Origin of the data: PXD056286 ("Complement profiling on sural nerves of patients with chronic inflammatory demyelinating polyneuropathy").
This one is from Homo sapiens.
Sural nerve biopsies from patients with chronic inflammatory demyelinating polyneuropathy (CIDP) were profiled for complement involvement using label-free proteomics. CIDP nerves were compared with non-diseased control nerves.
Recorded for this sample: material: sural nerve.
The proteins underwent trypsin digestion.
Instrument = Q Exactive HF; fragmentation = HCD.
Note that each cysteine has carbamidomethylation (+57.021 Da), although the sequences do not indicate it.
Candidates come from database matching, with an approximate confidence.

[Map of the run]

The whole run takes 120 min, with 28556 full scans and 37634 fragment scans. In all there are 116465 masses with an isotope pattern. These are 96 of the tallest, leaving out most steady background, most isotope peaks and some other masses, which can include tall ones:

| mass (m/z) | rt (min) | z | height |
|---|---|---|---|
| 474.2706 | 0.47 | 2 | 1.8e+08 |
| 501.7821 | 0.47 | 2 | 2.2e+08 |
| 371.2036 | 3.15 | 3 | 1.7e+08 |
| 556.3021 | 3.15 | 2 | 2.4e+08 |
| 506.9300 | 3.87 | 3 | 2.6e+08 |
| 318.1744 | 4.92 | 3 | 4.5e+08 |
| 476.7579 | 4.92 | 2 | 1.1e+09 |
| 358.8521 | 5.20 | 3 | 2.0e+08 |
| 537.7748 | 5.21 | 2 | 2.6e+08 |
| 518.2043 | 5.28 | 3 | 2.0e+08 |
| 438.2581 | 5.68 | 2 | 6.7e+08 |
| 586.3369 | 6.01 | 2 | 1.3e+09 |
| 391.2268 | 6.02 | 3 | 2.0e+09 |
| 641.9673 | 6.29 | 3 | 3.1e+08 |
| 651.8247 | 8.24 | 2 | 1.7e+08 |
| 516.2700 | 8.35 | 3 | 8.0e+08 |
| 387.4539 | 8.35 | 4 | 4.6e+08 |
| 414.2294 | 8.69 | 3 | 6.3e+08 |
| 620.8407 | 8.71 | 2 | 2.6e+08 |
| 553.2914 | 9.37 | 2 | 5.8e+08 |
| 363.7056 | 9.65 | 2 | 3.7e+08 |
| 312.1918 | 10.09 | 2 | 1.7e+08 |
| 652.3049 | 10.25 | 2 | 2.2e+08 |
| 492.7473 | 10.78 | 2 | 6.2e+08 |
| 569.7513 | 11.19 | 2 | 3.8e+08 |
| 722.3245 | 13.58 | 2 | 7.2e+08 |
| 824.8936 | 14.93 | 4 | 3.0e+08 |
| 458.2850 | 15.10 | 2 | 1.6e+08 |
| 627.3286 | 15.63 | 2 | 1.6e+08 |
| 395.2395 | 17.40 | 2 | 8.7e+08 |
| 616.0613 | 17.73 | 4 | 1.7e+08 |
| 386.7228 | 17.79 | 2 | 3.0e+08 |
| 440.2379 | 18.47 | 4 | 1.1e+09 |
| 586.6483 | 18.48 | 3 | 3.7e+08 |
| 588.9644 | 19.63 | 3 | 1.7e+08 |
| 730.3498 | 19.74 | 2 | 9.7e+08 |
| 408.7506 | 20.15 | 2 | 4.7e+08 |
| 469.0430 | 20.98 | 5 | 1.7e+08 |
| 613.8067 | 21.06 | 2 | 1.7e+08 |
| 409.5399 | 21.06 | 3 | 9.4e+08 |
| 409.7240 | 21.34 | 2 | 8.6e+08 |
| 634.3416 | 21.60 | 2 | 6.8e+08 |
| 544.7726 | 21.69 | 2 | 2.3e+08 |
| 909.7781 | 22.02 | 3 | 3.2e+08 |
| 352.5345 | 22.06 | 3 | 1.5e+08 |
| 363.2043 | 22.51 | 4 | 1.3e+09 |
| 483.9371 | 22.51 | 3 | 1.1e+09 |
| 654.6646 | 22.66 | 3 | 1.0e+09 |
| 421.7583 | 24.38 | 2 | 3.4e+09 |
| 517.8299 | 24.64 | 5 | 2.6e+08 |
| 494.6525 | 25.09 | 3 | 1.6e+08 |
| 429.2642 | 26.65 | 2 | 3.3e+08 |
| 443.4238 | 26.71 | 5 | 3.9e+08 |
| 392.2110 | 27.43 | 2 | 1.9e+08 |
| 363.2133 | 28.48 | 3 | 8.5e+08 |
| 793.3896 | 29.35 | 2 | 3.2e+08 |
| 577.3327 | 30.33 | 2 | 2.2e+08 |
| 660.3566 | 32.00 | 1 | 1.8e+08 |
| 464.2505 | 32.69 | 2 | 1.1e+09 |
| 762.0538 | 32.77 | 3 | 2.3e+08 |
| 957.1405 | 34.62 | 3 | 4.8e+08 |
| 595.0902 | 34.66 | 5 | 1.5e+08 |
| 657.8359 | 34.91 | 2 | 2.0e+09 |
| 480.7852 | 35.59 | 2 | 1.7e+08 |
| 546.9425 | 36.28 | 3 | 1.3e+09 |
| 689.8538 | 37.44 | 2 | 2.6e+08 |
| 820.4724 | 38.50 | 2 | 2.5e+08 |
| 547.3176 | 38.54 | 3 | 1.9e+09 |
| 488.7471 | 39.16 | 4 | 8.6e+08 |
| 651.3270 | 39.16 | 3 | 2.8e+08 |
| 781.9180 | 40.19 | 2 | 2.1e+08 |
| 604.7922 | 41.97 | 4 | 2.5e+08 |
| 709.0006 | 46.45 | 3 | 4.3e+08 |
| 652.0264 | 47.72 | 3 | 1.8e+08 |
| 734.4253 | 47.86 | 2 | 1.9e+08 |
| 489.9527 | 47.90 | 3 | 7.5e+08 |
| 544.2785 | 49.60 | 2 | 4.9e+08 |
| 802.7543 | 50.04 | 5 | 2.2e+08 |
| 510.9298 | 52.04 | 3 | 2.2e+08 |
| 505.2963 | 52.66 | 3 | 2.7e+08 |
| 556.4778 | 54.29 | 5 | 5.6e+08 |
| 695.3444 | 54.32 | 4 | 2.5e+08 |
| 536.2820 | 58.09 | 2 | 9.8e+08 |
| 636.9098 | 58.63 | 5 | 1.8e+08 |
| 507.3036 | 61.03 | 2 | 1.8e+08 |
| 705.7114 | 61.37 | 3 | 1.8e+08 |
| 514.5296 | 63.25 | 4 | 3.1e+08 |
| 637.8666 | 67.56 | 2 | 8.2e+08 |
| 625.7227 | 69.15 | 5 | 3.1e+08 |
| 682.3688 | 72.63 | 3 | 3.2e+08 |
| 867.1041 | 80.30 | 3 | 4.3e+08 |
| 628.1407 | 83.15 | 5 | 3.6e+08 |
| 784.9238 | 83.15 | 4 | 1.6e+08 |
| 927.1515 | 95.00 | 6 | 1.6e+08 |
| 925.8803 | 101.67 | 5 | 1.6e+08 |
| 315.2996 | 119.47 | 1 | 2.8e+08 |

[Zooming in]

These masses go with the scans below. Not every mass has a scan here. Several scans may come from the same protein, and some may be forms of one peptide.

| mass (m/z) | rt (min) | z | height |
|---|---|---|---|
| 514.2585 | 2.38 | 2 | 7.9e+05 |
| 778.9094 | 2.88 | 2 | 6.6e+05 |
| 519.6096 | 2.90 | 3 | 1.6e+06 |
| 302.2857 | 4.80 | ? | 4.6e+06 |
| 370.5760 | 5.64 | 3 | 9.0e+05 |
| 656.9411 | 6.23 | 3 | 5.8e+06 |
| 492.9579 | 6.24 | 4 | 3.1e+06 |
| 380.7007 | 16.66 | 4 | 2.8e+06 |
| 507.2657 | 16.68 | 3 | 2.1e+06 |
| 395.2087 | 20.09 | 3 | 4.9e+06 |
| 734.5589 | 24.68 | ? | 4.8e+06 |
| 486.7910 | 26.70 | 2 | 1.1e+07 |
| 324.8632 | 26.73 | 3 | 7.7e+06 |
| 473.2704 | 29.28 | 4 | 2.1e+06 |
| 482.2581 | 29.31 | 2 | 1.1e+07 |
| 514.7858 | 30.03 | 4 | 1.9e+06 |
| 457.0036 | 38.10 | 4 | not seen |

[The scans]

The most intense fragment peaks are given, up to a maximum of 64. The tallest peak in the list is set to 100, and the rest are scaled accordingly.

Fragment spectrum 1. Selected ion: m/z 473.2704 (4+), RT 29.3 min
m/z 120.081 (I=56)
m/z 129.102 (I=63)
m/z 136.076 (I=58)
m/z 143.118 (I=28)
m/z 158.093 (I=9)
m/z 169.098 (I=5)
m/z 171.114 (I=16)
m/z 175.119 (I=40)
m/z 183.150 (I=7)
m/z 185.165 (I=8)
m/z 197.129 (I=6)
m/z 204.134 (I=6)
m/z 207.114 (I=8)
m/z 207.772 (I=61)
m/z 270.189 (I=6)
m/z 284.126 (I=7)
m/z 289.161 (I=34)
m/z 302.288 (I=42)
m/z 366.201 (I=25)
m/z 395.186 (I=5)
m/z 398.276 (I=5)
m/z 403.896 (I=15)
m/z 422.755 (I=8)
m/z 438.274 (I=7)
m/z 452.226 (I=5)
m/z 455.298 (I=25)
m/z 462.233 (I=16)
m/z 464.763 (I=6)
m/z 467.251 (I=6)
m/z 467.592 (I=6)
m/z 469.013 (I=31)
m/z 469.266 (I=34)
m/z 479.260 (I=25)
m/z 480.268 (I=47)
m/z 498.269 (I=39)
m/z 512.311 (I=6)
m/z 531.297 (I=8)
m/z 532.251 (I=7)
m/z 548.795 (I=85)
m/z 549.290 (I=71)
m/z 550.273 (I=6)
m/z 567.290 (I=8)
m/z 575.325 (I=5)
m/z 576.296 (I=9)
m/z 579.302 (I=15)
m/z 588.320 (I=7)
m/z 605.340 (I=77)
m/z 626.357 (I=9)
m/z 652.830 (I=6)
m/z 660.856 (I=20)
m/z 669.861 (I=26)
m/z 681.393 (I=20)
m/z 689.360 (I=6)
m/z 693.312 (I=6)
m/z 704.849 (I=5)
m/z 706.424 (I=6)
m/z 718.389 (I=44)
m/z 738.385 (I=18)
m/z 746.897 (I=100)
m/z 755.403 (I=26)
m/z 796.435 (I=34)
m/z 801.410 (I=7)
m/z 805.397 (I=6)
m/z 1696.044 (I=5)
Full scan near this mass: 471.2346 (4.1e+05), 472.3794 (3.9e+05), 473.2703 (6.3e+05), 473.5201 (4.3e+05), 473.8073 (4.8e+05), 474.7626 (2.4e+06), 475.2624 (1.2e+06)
Shortlist:
- KGLVGPELHDRLLSAER [99%]
Source protein: Plectin (PLEC, Q15149)
Interpreted peaks:
ion	m/z
internal GL-CO	143.118
y1-NH3	158.093
b2-NH3	169.098
internal GL	171.114
y1	175.119
internal GPE	284.126
y9^3+	366.201
b4	398.276
y10^3+	403.896
y7^2+	422.755
b5-NH3	438.274
b5	455.298
y4	462.233
p-NH3^4+	469.013
p-NH3^4+ isotope	469.266
y12^3+	479.260
y8^2+	480.268
y13^3+	498.269
y14^3+	531.297
y9^2+	548.795
y10^2+	605.340
y11-H2O^2+	660.856
y11^2+	669.861
b7	681.393
y12^2+	718.389
y13-NH3^2+	738.385
y13^2+	746.897
y14^2+	796.435

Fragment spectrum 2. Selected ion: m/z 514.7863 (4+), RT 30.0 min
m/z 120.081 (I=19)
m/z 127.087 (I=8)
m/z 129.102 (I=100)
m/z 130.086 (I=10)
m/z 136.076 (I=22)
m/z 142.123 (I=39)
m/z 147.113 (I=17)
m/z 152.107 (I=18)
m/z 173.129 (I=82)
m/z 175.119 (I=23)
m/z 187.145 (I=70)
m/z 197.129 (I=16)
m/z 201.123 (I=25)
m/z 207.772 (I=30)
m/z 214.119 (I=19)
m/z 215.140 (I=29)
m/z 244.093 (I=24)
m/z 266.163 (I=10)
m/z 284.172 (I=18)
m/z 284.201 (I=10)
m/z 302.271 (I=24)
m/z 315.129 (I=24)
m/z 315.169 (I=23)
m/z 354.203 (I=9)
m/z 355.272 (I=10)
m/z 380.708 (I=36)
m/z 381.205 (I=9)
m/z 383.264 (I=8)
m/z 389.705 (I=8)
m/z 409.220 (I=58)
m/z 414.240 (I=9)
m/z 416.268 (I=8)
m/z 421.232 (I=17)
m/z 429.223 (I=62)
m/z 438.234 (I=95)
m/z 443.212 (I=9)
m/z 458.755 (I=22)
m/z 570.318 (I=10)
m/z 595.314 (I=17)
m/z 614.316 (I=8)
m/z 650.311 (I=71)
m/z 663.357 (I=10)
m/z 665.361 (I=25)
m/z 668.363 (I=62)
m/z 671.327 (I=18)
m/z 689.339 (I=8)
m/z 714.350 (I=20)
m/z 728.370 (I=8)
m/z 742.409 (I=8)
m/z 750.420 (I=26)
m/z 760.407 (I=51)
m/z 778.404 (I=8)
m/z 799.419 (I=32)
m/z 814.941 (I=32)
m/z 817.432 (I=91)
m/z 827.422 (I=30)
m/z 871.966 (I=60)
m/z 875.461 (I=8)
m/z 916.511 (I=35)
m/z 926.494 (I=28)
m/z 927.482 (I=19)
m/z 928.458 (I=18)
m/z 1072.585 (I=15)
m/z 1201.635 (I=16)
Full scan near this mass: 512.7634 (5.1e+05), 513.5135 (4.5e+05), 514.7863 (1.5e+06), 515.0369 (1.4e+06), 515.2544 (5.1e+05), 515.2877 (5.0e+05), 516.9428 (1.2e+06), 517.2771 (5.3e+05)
Shortlist:
- LTVNEAVKEGVVGPELHHK [99%]
Source protein: Plectin (PLEC, Q15149)
Interpreted peaks:
ion	m/z
y1-H2O	129.102
y1-NH3	130.086
y1	147.113
a2	187.145
b2-H2O	197.129
b2	215.140
y2-H2O	266.163
y2	284.172
internal NEA	315.129
y6^2+	380.708
y7^2+	409.220
y3	421.232
y8^2+	458.755
y5	663.357
y12^2+	665.361
y6-H2O	742.409
y14^2+	750.420
y6	760.407
y7-H2O	799.419
y15^2+	814.941
y7	817.432
y16^2+	871.966
y8	916.511
y10	1072.585
y11	1201.635

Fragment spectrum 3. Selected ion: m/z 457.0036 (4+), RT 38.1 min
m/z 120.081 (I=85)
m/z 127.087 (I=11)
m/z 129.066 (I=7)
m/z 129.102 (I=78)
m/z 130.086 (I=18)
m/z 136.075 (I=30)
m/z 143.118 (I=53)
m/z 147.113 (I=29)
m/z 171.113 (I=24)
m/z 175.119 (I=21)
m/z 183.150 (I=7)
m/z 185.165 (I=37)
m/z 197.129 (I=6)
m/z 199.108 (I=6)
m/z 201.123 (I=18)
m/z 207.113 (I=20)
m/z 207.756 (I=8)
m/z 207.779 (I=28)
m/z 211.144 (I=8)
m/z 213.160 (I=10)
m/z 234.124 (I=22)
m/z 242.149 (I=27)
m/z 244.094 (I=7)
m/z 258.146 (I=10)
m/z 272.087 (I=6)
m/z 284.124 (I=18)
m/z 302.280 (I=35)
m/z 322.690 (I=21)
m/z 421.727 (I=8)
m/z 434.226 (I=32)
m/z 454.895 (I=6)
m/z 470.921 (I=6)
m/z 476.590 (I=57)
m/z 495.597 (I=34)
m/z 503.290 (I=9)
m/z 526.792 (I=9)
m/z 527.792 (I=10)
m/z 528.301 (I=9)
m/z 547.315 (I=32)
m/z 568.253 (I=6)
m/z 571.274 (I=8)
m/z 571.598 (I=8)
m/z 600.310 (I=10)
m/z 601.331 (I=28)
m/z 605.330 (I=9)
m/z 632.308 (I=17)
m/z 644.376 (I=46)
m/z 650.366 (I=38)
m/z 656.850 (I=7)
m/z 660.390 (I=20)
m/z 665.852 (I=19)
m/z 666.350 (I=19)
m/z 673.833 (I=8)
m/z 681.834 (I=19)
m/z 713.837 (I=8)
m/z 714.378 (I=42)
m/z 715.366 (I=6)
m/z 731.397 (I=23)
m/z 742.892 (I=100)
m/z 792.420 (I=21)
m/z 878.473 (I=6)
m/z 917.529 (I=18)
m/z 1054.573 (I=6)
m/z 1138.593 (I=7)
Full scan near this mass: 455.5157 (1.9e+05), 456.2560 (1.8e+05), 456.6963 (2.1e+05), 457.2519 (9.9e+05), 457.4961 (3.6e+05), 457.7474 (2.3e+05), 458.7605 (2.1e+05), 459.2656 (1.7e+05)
Shortlist:
- AGLVGPEFHEKLLSAEK [99%]
Source protein: Plectin (PLEC, Q15149)
Interpreted peaks:
ion	m/z
imm(F)	120.081
b2	129.066
y1-H2O	129.102
y1-NH3	130.086
internal GL-CO	143.118
y1	147.113
internal GL	171.113
internal LV-CO	185.165
internal LS	201.123
internal LV	213.160
b3	242.149
y2-H2O	258.146
internal GPE	284.124
y4	434.226
y12^3+	476.590
y13^3+	495.597
y9^2+	527.792
y5	547.315
y10^2+	601.331
y11-H2O^2+	656.850
y6	660.390
y11^2+	665.852
y11^2+ isotope	666.350
y12^2+	714.378
b14-NH3^2+	731.397
y13^2+	742.892
y14^2+	792.420
y8	917.529
y9	1054.573

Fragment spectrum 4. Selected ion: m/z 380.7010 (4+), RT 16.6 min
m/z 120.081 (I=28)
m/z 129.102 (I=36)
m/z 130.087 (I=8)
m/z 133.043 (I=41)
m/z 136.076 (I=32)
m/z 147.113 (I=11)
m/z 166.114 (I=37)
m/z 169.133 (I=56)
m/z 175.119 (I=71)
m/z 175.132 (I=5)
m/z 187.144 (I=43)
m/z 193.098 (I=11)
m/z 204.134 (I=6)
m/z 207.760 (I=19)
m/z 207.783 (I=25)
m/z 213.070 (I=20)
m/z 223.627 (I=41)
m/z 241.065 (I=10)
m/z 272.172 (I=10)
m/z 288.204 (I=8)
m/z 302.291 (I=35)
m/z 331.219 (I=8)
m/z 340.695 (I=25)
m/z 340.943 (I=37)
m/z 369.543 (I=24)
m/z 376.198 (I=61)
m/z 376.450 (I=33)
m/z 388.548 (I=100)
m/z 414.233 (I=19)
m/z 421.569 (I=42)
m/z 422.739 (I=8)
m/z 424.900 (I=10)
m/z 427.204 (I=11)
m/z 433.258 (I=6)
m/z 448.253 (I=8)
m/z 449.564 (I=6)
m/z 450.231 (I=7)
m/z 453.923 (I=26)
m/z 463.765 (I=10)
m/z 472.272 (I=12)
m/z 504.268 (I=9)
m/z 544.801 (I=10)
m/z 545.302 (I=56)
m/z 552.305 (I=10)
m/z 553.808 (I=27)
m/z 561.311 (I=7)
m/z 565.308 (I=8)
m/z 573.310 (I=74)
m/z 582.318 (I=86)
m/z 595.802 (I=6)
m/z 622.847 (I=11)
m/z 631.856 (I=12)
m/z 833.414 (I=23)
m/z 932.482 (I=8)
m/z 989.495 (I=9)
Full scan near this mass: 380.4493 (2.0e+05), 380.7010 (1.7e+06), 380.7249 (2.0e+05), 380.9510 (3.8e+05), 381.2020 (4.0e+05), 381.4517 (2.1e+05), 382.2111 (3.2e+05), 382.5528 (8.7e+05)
Shortlist:
- CPVGYVLREDRR [99%]
Source protein: Fibrillin-1 (FBN1, P35555)
Interpreted peaks:
ion	m/z
a1	133.043
imm(Y)	136.076
y2^2+	166.114
y1	175.119
y3^2+	223.627
y2	331.219
y11^4+	340.695
y11^4+ isotope	340.943
y8^3+	369.543
p-H2O^4+	376.198
p-NH3^4+	376.450
y9^3+	388.548
y6-NH3^2+	414.233
y10^3+	421.569
y6^2+	422.739
y11^3+	453.923
y7-NH3^2+	463.765
y7^2+	472.272
y8-H2O^2+	544.801
y8-NH3^2+	545.302
y8^2+	553.808
y9-H2O^2+	573.310
y9^2+	582.318
y10-H2O^2+	622.847
y10^2+	631.856

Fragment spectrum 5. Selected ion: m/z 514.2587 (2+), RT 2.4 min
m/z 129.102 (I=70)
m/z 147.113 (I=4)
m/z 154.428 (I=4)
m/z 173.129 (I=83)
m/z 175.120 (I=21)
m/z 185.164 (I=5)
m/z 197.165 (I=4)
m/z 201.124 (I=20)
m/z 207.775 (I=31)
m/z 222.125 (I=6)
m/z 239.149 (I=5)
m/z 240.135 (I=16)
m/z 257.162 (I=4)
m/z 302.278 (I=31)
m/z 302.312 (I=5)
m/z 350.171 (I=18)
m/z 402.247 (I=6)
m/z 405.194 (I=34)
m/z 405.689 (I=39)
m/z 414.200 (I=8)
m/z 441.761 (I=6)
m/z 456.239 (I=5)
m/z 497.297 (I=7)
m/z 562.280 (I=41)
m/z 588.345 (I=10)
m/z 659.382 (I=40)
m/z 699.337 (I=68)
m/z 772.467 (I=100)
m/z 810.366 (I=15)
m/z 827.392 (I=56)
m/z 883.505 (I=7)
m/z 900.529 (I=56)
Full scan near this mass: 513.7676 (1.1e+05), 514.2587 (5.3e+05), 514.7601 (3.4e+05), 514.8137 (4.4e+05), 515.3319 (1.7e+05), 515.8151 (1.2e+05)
Shortlist:
- SIQHCNIR [99%]
Source protein: Fibrillin-1 (FBN1, P35555)
Interpreted peaks:
ion	m/z
a2	173.129
y1	175.120
b2	201.124
y5^2+	350.171
y3	402.247
y6-NH3^2+	405.689
y6^2+	414.200
y4	562.280
y5	699.337
y6-NH3	810.366
y6	827.392

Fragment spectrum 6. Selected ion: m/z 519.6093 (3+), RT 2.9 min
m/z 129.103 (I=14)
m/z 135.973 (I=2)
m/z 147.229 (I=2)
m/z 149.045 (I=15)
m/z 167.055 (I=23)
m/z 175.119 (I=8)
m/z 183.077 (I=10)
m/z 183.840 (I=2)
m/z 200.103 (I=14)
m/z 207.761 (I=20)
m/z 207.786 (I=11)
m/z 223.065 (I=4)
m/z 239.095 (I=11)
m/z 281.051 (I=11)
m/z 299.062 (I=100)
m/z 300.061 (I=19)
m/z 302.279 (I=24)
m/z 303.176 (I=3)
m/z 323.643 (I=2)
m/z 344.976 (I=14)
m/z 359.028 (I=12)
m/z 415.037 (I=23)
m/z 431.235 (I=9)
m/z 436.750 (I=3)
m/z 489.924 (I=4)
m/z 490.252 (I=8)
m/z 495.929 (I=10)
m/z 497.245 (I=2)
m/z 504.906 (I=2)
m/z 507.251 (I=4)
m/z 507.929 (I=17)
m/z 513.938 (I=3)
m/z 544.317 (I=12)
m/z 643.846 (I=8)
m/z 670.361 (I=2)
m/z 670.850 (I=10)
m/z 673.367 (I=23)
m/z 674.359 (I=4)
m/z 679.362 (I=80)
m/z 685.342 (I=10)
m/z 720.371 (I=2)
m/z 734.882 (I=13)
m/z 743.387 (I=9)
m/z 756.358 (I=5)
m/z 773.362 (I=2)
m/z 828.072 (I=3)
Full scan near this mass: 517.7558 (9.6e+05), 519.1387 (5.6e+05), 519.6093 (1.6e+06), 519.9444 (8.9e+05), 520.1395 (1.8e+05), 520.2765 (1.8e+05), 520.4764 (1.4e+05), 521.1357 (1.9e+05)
Shortlist:
- AQAEREAKELQQR [99%]
Source protein: Plectin (PLEC, Q15149)
Interpreted peaks:
ion	m/z
y1	175.119
b2-NH3	183.077
b2	200.103
y2	303.176
y3	431.235
y7^2+	436.750
y12^3+	495.929
b9^2+	507.251
p-NH3^3+	513.938
y4	544.317
y10^2+	643.846
y11-H2O^2+	670.361
y11-NH3^2+	670.850
y5	673.367
y11^2+	679.362
y12-NH3^2+	734.882
y12^2+	743.387
b7	756.358

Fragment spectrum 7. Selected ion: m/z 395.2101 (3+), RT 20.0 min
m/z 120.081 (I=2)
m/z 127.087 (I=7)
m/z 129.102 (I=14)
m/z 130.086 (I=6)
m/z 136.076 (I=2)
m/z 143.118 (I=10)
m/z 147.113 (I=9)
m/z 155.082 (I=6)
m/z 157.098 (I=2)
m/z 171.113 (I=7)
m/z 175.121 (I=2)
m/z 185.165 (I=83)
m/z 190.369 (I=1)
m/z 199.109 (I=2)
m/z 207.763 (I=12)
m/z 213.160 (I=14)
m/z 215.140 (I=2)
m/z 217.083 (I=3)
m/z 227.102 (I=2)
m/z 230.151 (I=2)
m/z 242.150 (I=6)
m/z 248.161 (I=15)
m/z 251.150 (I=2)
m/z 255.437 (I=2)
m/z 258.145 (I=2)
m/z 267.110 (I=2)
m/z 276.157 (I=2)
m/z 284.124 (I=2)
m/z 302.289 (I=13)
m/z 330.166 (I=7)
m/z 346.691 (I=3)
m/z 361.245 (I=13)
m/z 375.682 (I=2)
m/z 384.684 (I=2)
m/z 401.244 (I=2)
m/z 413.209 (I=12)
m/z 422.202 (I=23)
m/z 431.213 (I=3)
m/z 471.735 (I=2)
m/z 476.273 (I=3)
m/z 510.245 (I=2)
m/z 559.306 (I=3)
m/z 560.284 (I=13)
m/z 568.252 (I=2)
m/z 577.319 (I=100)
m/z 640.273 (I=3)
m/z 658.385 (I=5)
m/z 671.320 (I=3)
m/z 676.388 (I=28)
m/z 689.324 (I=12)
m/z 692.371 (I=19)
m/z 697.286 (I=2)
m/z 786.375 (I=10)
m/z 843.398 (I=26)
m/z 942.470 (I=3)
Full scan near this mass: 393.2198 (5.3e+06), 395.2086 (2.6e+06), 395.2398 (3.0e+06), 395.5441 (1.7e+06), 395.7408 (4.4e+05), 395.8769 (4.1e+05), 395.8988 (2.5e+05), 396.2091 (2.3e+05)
Against scan 3, the neutral mass is about 641.38 Da lighter. Shared peaks include that scan's b3 and y1. Shifted by that mass, divided by the ion's charge: that scan's y8 to 276.157 (y2 here), y13^2+ to 422.202 (y7^2+ here), y14^2+ to 471.735 (y8^2+ here).
Shortlist:
- AGLVGPEFHEK [99%]
Source protein: Plectin (PLEC, Q15149)
Interpreted peaks:
ion	m/z
imm(F)	120.081
y1-H2O	129.102
y1-NH3	130.086
y1	147.113
b3	242.150
y2-H2O	258.145
y2	276.157
internal GPE	284.124
y6-H2O^2+	384.684
y3	413.209
y7^2+	422.202
y8^2+	471.735
b10-H2O^2+	510.245
y4	560.284
internal PEFHE	640.273
y5-H2O	671.320
y5	689.324
y6	786.375
y7	843.398
y8	942.470
Probable co-eluting peptide: LVTDLTK [z=2] - b2 213.160, y2 248.161, y3 361.245, y4 476.273, y5 577.319, y6 676.388

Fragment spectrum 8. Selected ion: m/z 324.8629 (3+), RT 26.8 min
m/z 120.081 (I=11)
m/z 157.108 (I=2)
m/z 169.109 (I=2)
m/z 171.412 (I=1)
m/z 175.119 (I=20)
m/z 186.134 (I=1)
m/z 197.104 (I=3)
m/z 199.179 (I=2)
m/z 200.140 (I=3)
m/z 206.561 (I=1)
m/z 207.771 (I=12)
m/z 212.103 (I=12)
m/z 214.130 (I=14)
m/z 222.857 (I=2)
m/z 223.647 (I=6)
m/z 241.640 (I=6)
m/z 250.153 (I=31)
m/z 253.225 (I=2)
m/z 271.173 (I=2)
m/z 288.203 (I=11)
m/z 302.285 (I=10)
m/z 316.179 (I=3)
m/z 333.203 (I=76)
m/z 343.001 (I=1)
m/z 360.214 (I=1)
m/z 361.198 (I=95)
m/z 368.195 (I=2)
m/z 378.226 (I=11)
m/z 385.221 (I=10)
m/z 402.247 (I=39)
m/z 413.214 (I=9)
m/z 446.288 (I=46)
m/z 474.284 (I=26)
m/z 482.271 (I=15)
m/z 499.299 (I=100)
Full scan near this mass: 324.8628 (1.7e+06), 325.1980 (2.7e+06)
Shortlist:
- RGFIPNIR [99%]
Source protein: Fibrillin-1 (FBN1, P35555) (or a close relative)
Interpreted peaks:
ion	m/z
imm(F)	120.081
y1-H2O	157.108
y1	175.119
a2	186.134
b2-NH3	197.104
internal PN	212.103
b2	214.130
y4-NH3^2+	241.640
y4^2+	250.153
y2-NH3	271.173
y2	288.203
a3	333.203
b3	361.198
y3-NH3	385.221
y3	402.247
a4	446.288
b4	474.284
y4-NH3	482.271
y4	499.299

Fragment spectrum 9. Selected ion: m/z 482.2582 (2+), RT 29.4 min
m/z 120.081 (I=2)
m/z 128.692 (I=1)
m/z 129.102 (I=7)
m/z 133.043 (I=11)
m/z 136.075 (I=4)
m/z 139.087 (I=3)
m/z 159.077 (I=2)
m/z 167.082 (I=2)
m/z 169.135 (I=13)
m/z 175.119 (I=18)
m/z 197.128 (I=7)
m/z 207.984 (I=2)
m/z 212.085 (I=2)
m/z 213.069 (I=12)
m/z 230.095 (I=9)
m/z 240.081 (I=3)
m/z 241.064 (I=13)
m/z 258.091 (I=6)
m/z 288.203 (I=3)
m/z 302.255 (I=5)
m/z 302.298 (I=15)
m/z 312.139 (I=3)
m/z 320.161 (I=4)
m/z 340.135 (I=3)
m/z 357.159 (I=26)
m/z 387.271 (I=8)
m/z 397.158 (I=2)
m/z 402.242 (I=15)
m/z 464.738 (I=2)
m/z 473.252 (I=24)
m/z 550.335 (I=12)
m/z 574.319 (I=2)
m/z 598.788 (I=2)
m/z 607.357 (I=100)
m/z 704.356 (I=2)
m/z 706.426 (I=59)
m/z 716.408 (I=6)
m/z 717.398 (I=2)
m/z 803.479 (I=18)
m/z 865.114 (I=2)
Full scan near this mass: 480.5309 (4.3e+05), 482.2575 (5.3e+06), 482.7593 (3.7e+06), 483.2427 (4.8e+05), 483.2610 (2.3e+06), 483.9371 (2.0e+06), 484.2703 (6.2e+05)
Shortlist:
- CPVGYVLR [99%]
Source protein: Fibrillin-1 (FBN1, P35555)
Interpreted peaks:
ion	m/z
a1	133.043
imm(Y)	136.075
internal PV-CO	169.135
y1	175.119
internal PV	197.128
a2	230.095
b2-H2O	240.081
b2	258.091
y2	288.203
internal VGY	320.161
b3	357.159
y3	387.271
y7^2+	402.242
p-H2O^2+	473.252
y4	550.335
y5	607.357
y6	706.426
y7	803.479

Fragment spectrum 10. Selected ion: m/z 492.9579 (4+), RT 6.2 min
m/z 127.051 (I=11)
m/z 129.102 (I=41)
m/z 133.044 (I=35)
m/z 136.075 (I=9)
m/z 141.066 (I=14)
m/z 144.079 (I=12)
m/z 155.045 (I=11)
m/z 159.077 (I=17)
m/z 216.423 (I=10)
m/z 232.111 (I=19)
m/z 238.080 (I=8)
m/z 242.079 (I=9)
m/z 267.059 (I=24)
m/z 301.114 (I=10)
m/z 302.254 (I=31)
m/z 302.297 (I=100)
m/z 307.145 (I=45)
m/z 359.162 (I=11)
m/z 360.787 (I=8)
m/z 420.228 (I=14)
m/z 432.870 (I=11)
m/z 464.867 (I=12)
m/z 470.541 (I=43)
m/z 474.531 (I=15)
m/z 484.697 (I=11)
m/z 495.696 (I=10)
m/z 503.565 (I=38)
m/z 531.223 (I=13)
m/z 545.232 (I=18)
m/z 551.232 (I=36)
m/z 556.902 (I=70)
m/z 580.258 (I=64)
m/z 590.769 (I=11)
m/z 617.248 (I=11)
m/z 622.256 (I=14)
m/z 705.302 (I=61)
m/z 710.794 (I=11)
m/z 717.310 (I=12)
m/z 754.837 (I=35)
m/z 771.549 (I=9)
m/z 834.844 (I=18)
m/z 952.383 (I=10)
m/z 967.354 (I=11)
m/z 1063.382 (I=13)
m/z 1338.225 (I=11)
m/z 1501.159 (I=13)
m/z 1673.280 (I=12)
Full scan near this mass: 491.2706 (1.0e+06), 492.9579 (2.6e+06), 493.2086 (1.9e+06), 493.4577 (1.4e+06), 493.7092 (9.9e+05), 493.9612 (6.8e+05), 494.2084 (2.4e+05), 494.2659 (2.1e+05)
Shortlist:
- NGECVNDRGSYHCICK [99%]
Source protein: Fibrillin-1 (FBN1, P35555)
Interpreted peaks:
ion	m/z
y1-H2O	129.102
imm(C(cam))	133.044
imm(Y)	136.075
a2	144.079
b2-NH3	155.045
b3	301.114
y2	307.145
y5^2+	359.162
y3	420.228
y11^3+	470.541
y12^3+	503.565
b10^2+	545.232
y13^3+	556.902
y4	580.258
y9^2+	590.769
y11^2+	705.302
y5	717.310
y12^2+	754.837
y13^2+	834.844

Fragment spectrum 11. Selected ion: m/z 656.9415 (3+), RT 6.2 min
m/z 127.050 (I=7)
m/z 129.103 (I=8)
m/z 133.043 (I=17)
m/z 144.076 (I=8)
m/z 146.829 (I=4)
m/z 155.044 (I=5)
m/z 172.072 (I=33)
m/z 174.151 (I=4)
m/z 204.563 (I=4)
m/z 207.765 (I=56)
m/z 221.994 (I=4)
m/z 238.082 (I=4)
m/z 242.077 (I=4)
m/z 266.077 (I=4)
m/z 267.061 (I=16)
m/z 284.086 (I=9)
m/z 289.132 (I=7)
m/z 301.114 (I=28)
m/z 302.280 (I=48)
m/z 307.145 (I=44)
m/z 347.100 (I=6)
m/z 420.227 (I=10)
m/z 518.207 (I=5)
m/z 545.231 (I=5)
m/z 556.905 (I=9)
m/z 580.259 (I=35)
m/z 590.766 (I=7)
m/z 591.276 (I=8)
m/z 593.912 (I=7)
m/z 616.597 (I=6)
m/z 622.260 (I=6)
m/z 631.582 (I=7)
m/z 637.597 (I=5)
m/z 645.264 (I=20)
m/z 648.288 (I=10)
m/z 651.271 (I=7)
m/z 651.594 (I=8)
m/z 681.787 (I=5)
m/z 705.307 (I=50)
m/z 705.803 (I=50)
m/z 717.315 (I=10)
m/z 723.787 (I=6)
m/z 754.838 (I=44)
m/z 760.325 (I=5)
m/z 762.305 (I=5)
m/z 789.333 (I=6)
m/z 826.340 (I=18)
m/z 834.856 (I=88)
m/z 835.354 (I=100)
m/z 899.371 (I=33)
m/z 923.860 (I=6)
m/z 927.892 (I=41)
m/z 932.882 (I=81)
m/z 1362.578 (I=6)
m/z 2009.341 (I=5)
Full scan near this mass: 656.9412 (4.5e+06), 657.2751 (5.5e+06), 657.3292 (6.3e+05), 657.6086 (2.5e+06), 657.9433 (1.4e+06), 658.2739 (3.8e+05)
Same neutral mass as scan 10, in a different charge state and at about the same time. Shared peaks include that scan's y3, y4, y5, y9^2+, y11^2+, y12^2+, y13^2+ and y13^3+.
Shortlist:
- NGECVNDRGSYHCICK [99%]
Source protein: Fibrillin-1 (FBN1, P35555)
Interpreted peaks:
ion	m/z
y1-H2O	129.103
imm(C(cam))	133.043
a2	144.076
b2-NH3	155.044
b2	172.072
b3-NH3	284.086
y2-H2O	289.132
b3	301.114
y2	307.145
internal GEC	347.100
y3	420.227
b10^2+	545.231
y13^3+	556.905
y4	580.259
y9^2+	590.766
y10^2+	648.288
p-NH3^3+	651.271
y11^2+	705.307
y11^2+ isotope	705.803
y5	717.315
y12^2+	754.838
y13-NH3^2+	826.340
y13^2+	834.856
y13^2+ isotope	835.354
y14^2+	899.371
y15^2+	927.892

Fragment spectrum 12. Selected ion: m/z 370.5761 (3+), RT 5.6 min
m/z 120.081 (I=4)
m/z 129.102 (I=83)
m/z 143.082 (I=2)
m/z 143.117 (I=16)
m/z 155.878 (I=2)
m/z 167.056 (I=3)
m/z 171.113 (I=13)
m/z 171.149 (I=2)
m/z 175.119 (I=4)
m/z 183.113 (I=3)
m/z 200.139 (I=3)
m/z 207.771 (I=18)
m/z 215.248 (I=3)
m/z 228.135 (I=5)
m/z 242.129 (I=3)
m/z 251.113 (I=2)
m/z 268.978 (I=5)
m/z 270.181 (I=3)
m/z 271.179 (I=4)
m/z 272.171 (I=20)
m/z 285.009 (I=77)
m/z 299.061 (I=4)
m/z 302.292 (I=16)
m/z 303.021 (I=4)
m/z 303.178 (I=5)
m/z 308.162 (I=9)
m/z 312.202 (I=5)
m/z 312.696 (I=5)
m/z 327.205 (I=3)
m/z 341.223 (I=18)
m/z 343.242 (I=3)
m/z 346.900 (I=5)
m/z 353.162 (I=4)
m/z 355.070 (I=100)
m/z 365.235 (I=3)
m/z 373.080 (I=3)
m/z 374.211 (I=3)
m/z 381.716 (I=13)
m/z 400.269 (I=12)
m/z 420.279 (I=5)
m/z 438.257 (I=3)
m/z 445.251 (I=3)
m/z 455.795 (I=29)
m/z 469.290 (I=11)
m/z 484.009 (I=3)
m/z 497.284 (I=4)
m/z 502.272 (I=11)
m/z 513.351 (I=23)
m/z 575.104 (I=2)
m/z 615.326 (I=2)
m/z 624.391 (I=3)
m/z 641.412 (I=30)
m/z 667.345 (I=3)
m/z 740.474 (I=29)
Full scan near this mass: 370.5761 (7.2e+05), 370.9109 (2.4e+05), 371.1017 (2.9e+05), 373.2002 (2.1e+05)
Shortlist:
- AKAVVQLKPR [99%]
Source protein: Plectin (PLEC, Q15149)
Interpreted peaks:
ion	m/z
y1	175.119
b2-NH3	183.113
b2	200.139
internal AVV	270.181
b3	271.179
y2	272.171
y5-NH3^2+	312.696
internal VVQ	327.205
y9^3+	346.900
y3	400.269
y7^2+	420.279
y8^2+	455.795
y4	513.351
y5-NH3	624.391
y5	641.412
y6	740.474

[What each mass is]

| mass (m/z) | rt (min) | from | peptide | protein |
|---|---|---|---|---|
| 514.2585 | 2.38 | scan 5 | SIQHCNIR | FBN1 |
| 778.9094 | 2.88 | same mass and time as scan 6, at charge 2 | AQAEREAKELQQR | PLEC |
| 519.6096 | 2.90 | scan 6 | AQAEREAKELQQR | PLEC |
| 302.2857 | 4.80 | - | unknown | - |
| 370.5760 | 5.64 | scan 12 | AKAVVQLKPR | PLEC |
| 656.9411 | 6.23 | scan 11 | NGECVNDRGSYHCICK | FBN1 |
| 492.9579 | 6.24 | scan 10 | NGECVNDRGSYHCICK | FBN1 |
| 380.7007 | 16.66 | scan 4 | CPVGYVLREDRR | FBN1 |
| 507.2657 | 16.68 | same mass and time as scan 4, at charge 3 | CPVGYVLREDRR | FBN1 |
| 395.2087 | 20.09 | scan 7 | AGLVGPEFHEK | PLEC |
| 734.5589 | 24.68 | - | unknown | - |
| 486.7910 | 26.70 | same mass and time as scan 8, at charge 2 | RGFIPNIR | FBN1 (or a close relative) |
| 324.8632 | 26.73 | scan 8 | RGFIPNIR | FBN1 (or a close relative) |
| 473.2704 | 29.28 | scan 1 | KGLVGPELHDRLLSAER | PLEC |
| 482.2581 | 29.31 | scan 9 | CPVGYVLR | FBN1 |
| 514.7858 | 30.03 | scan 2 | LTVNEAVKEGVVGPELHHK | PLEC |
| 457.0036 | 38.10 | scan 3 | AGLVGPEFHEKLLSAEK | PLEC |

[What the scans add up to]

- Scans 1, 2, 3, 6, 7 and 12: 6 peptides of Plectin (PLEC, Q15149). These scans cover residues 925-934, 1521-1533, 2885-2903, 3221-3237 and 3887-3903 of its 4684 residues.
- Scans 4, 5, 8, 9, 10 and 11: 5 peptides of Fibrillin-1 (FBN1, P35555). These scans cover residues 115-122, 233-240, 2232-2243 and 2415-2430 of its 2871 residues. 1 of the peptides could also come from a close relative.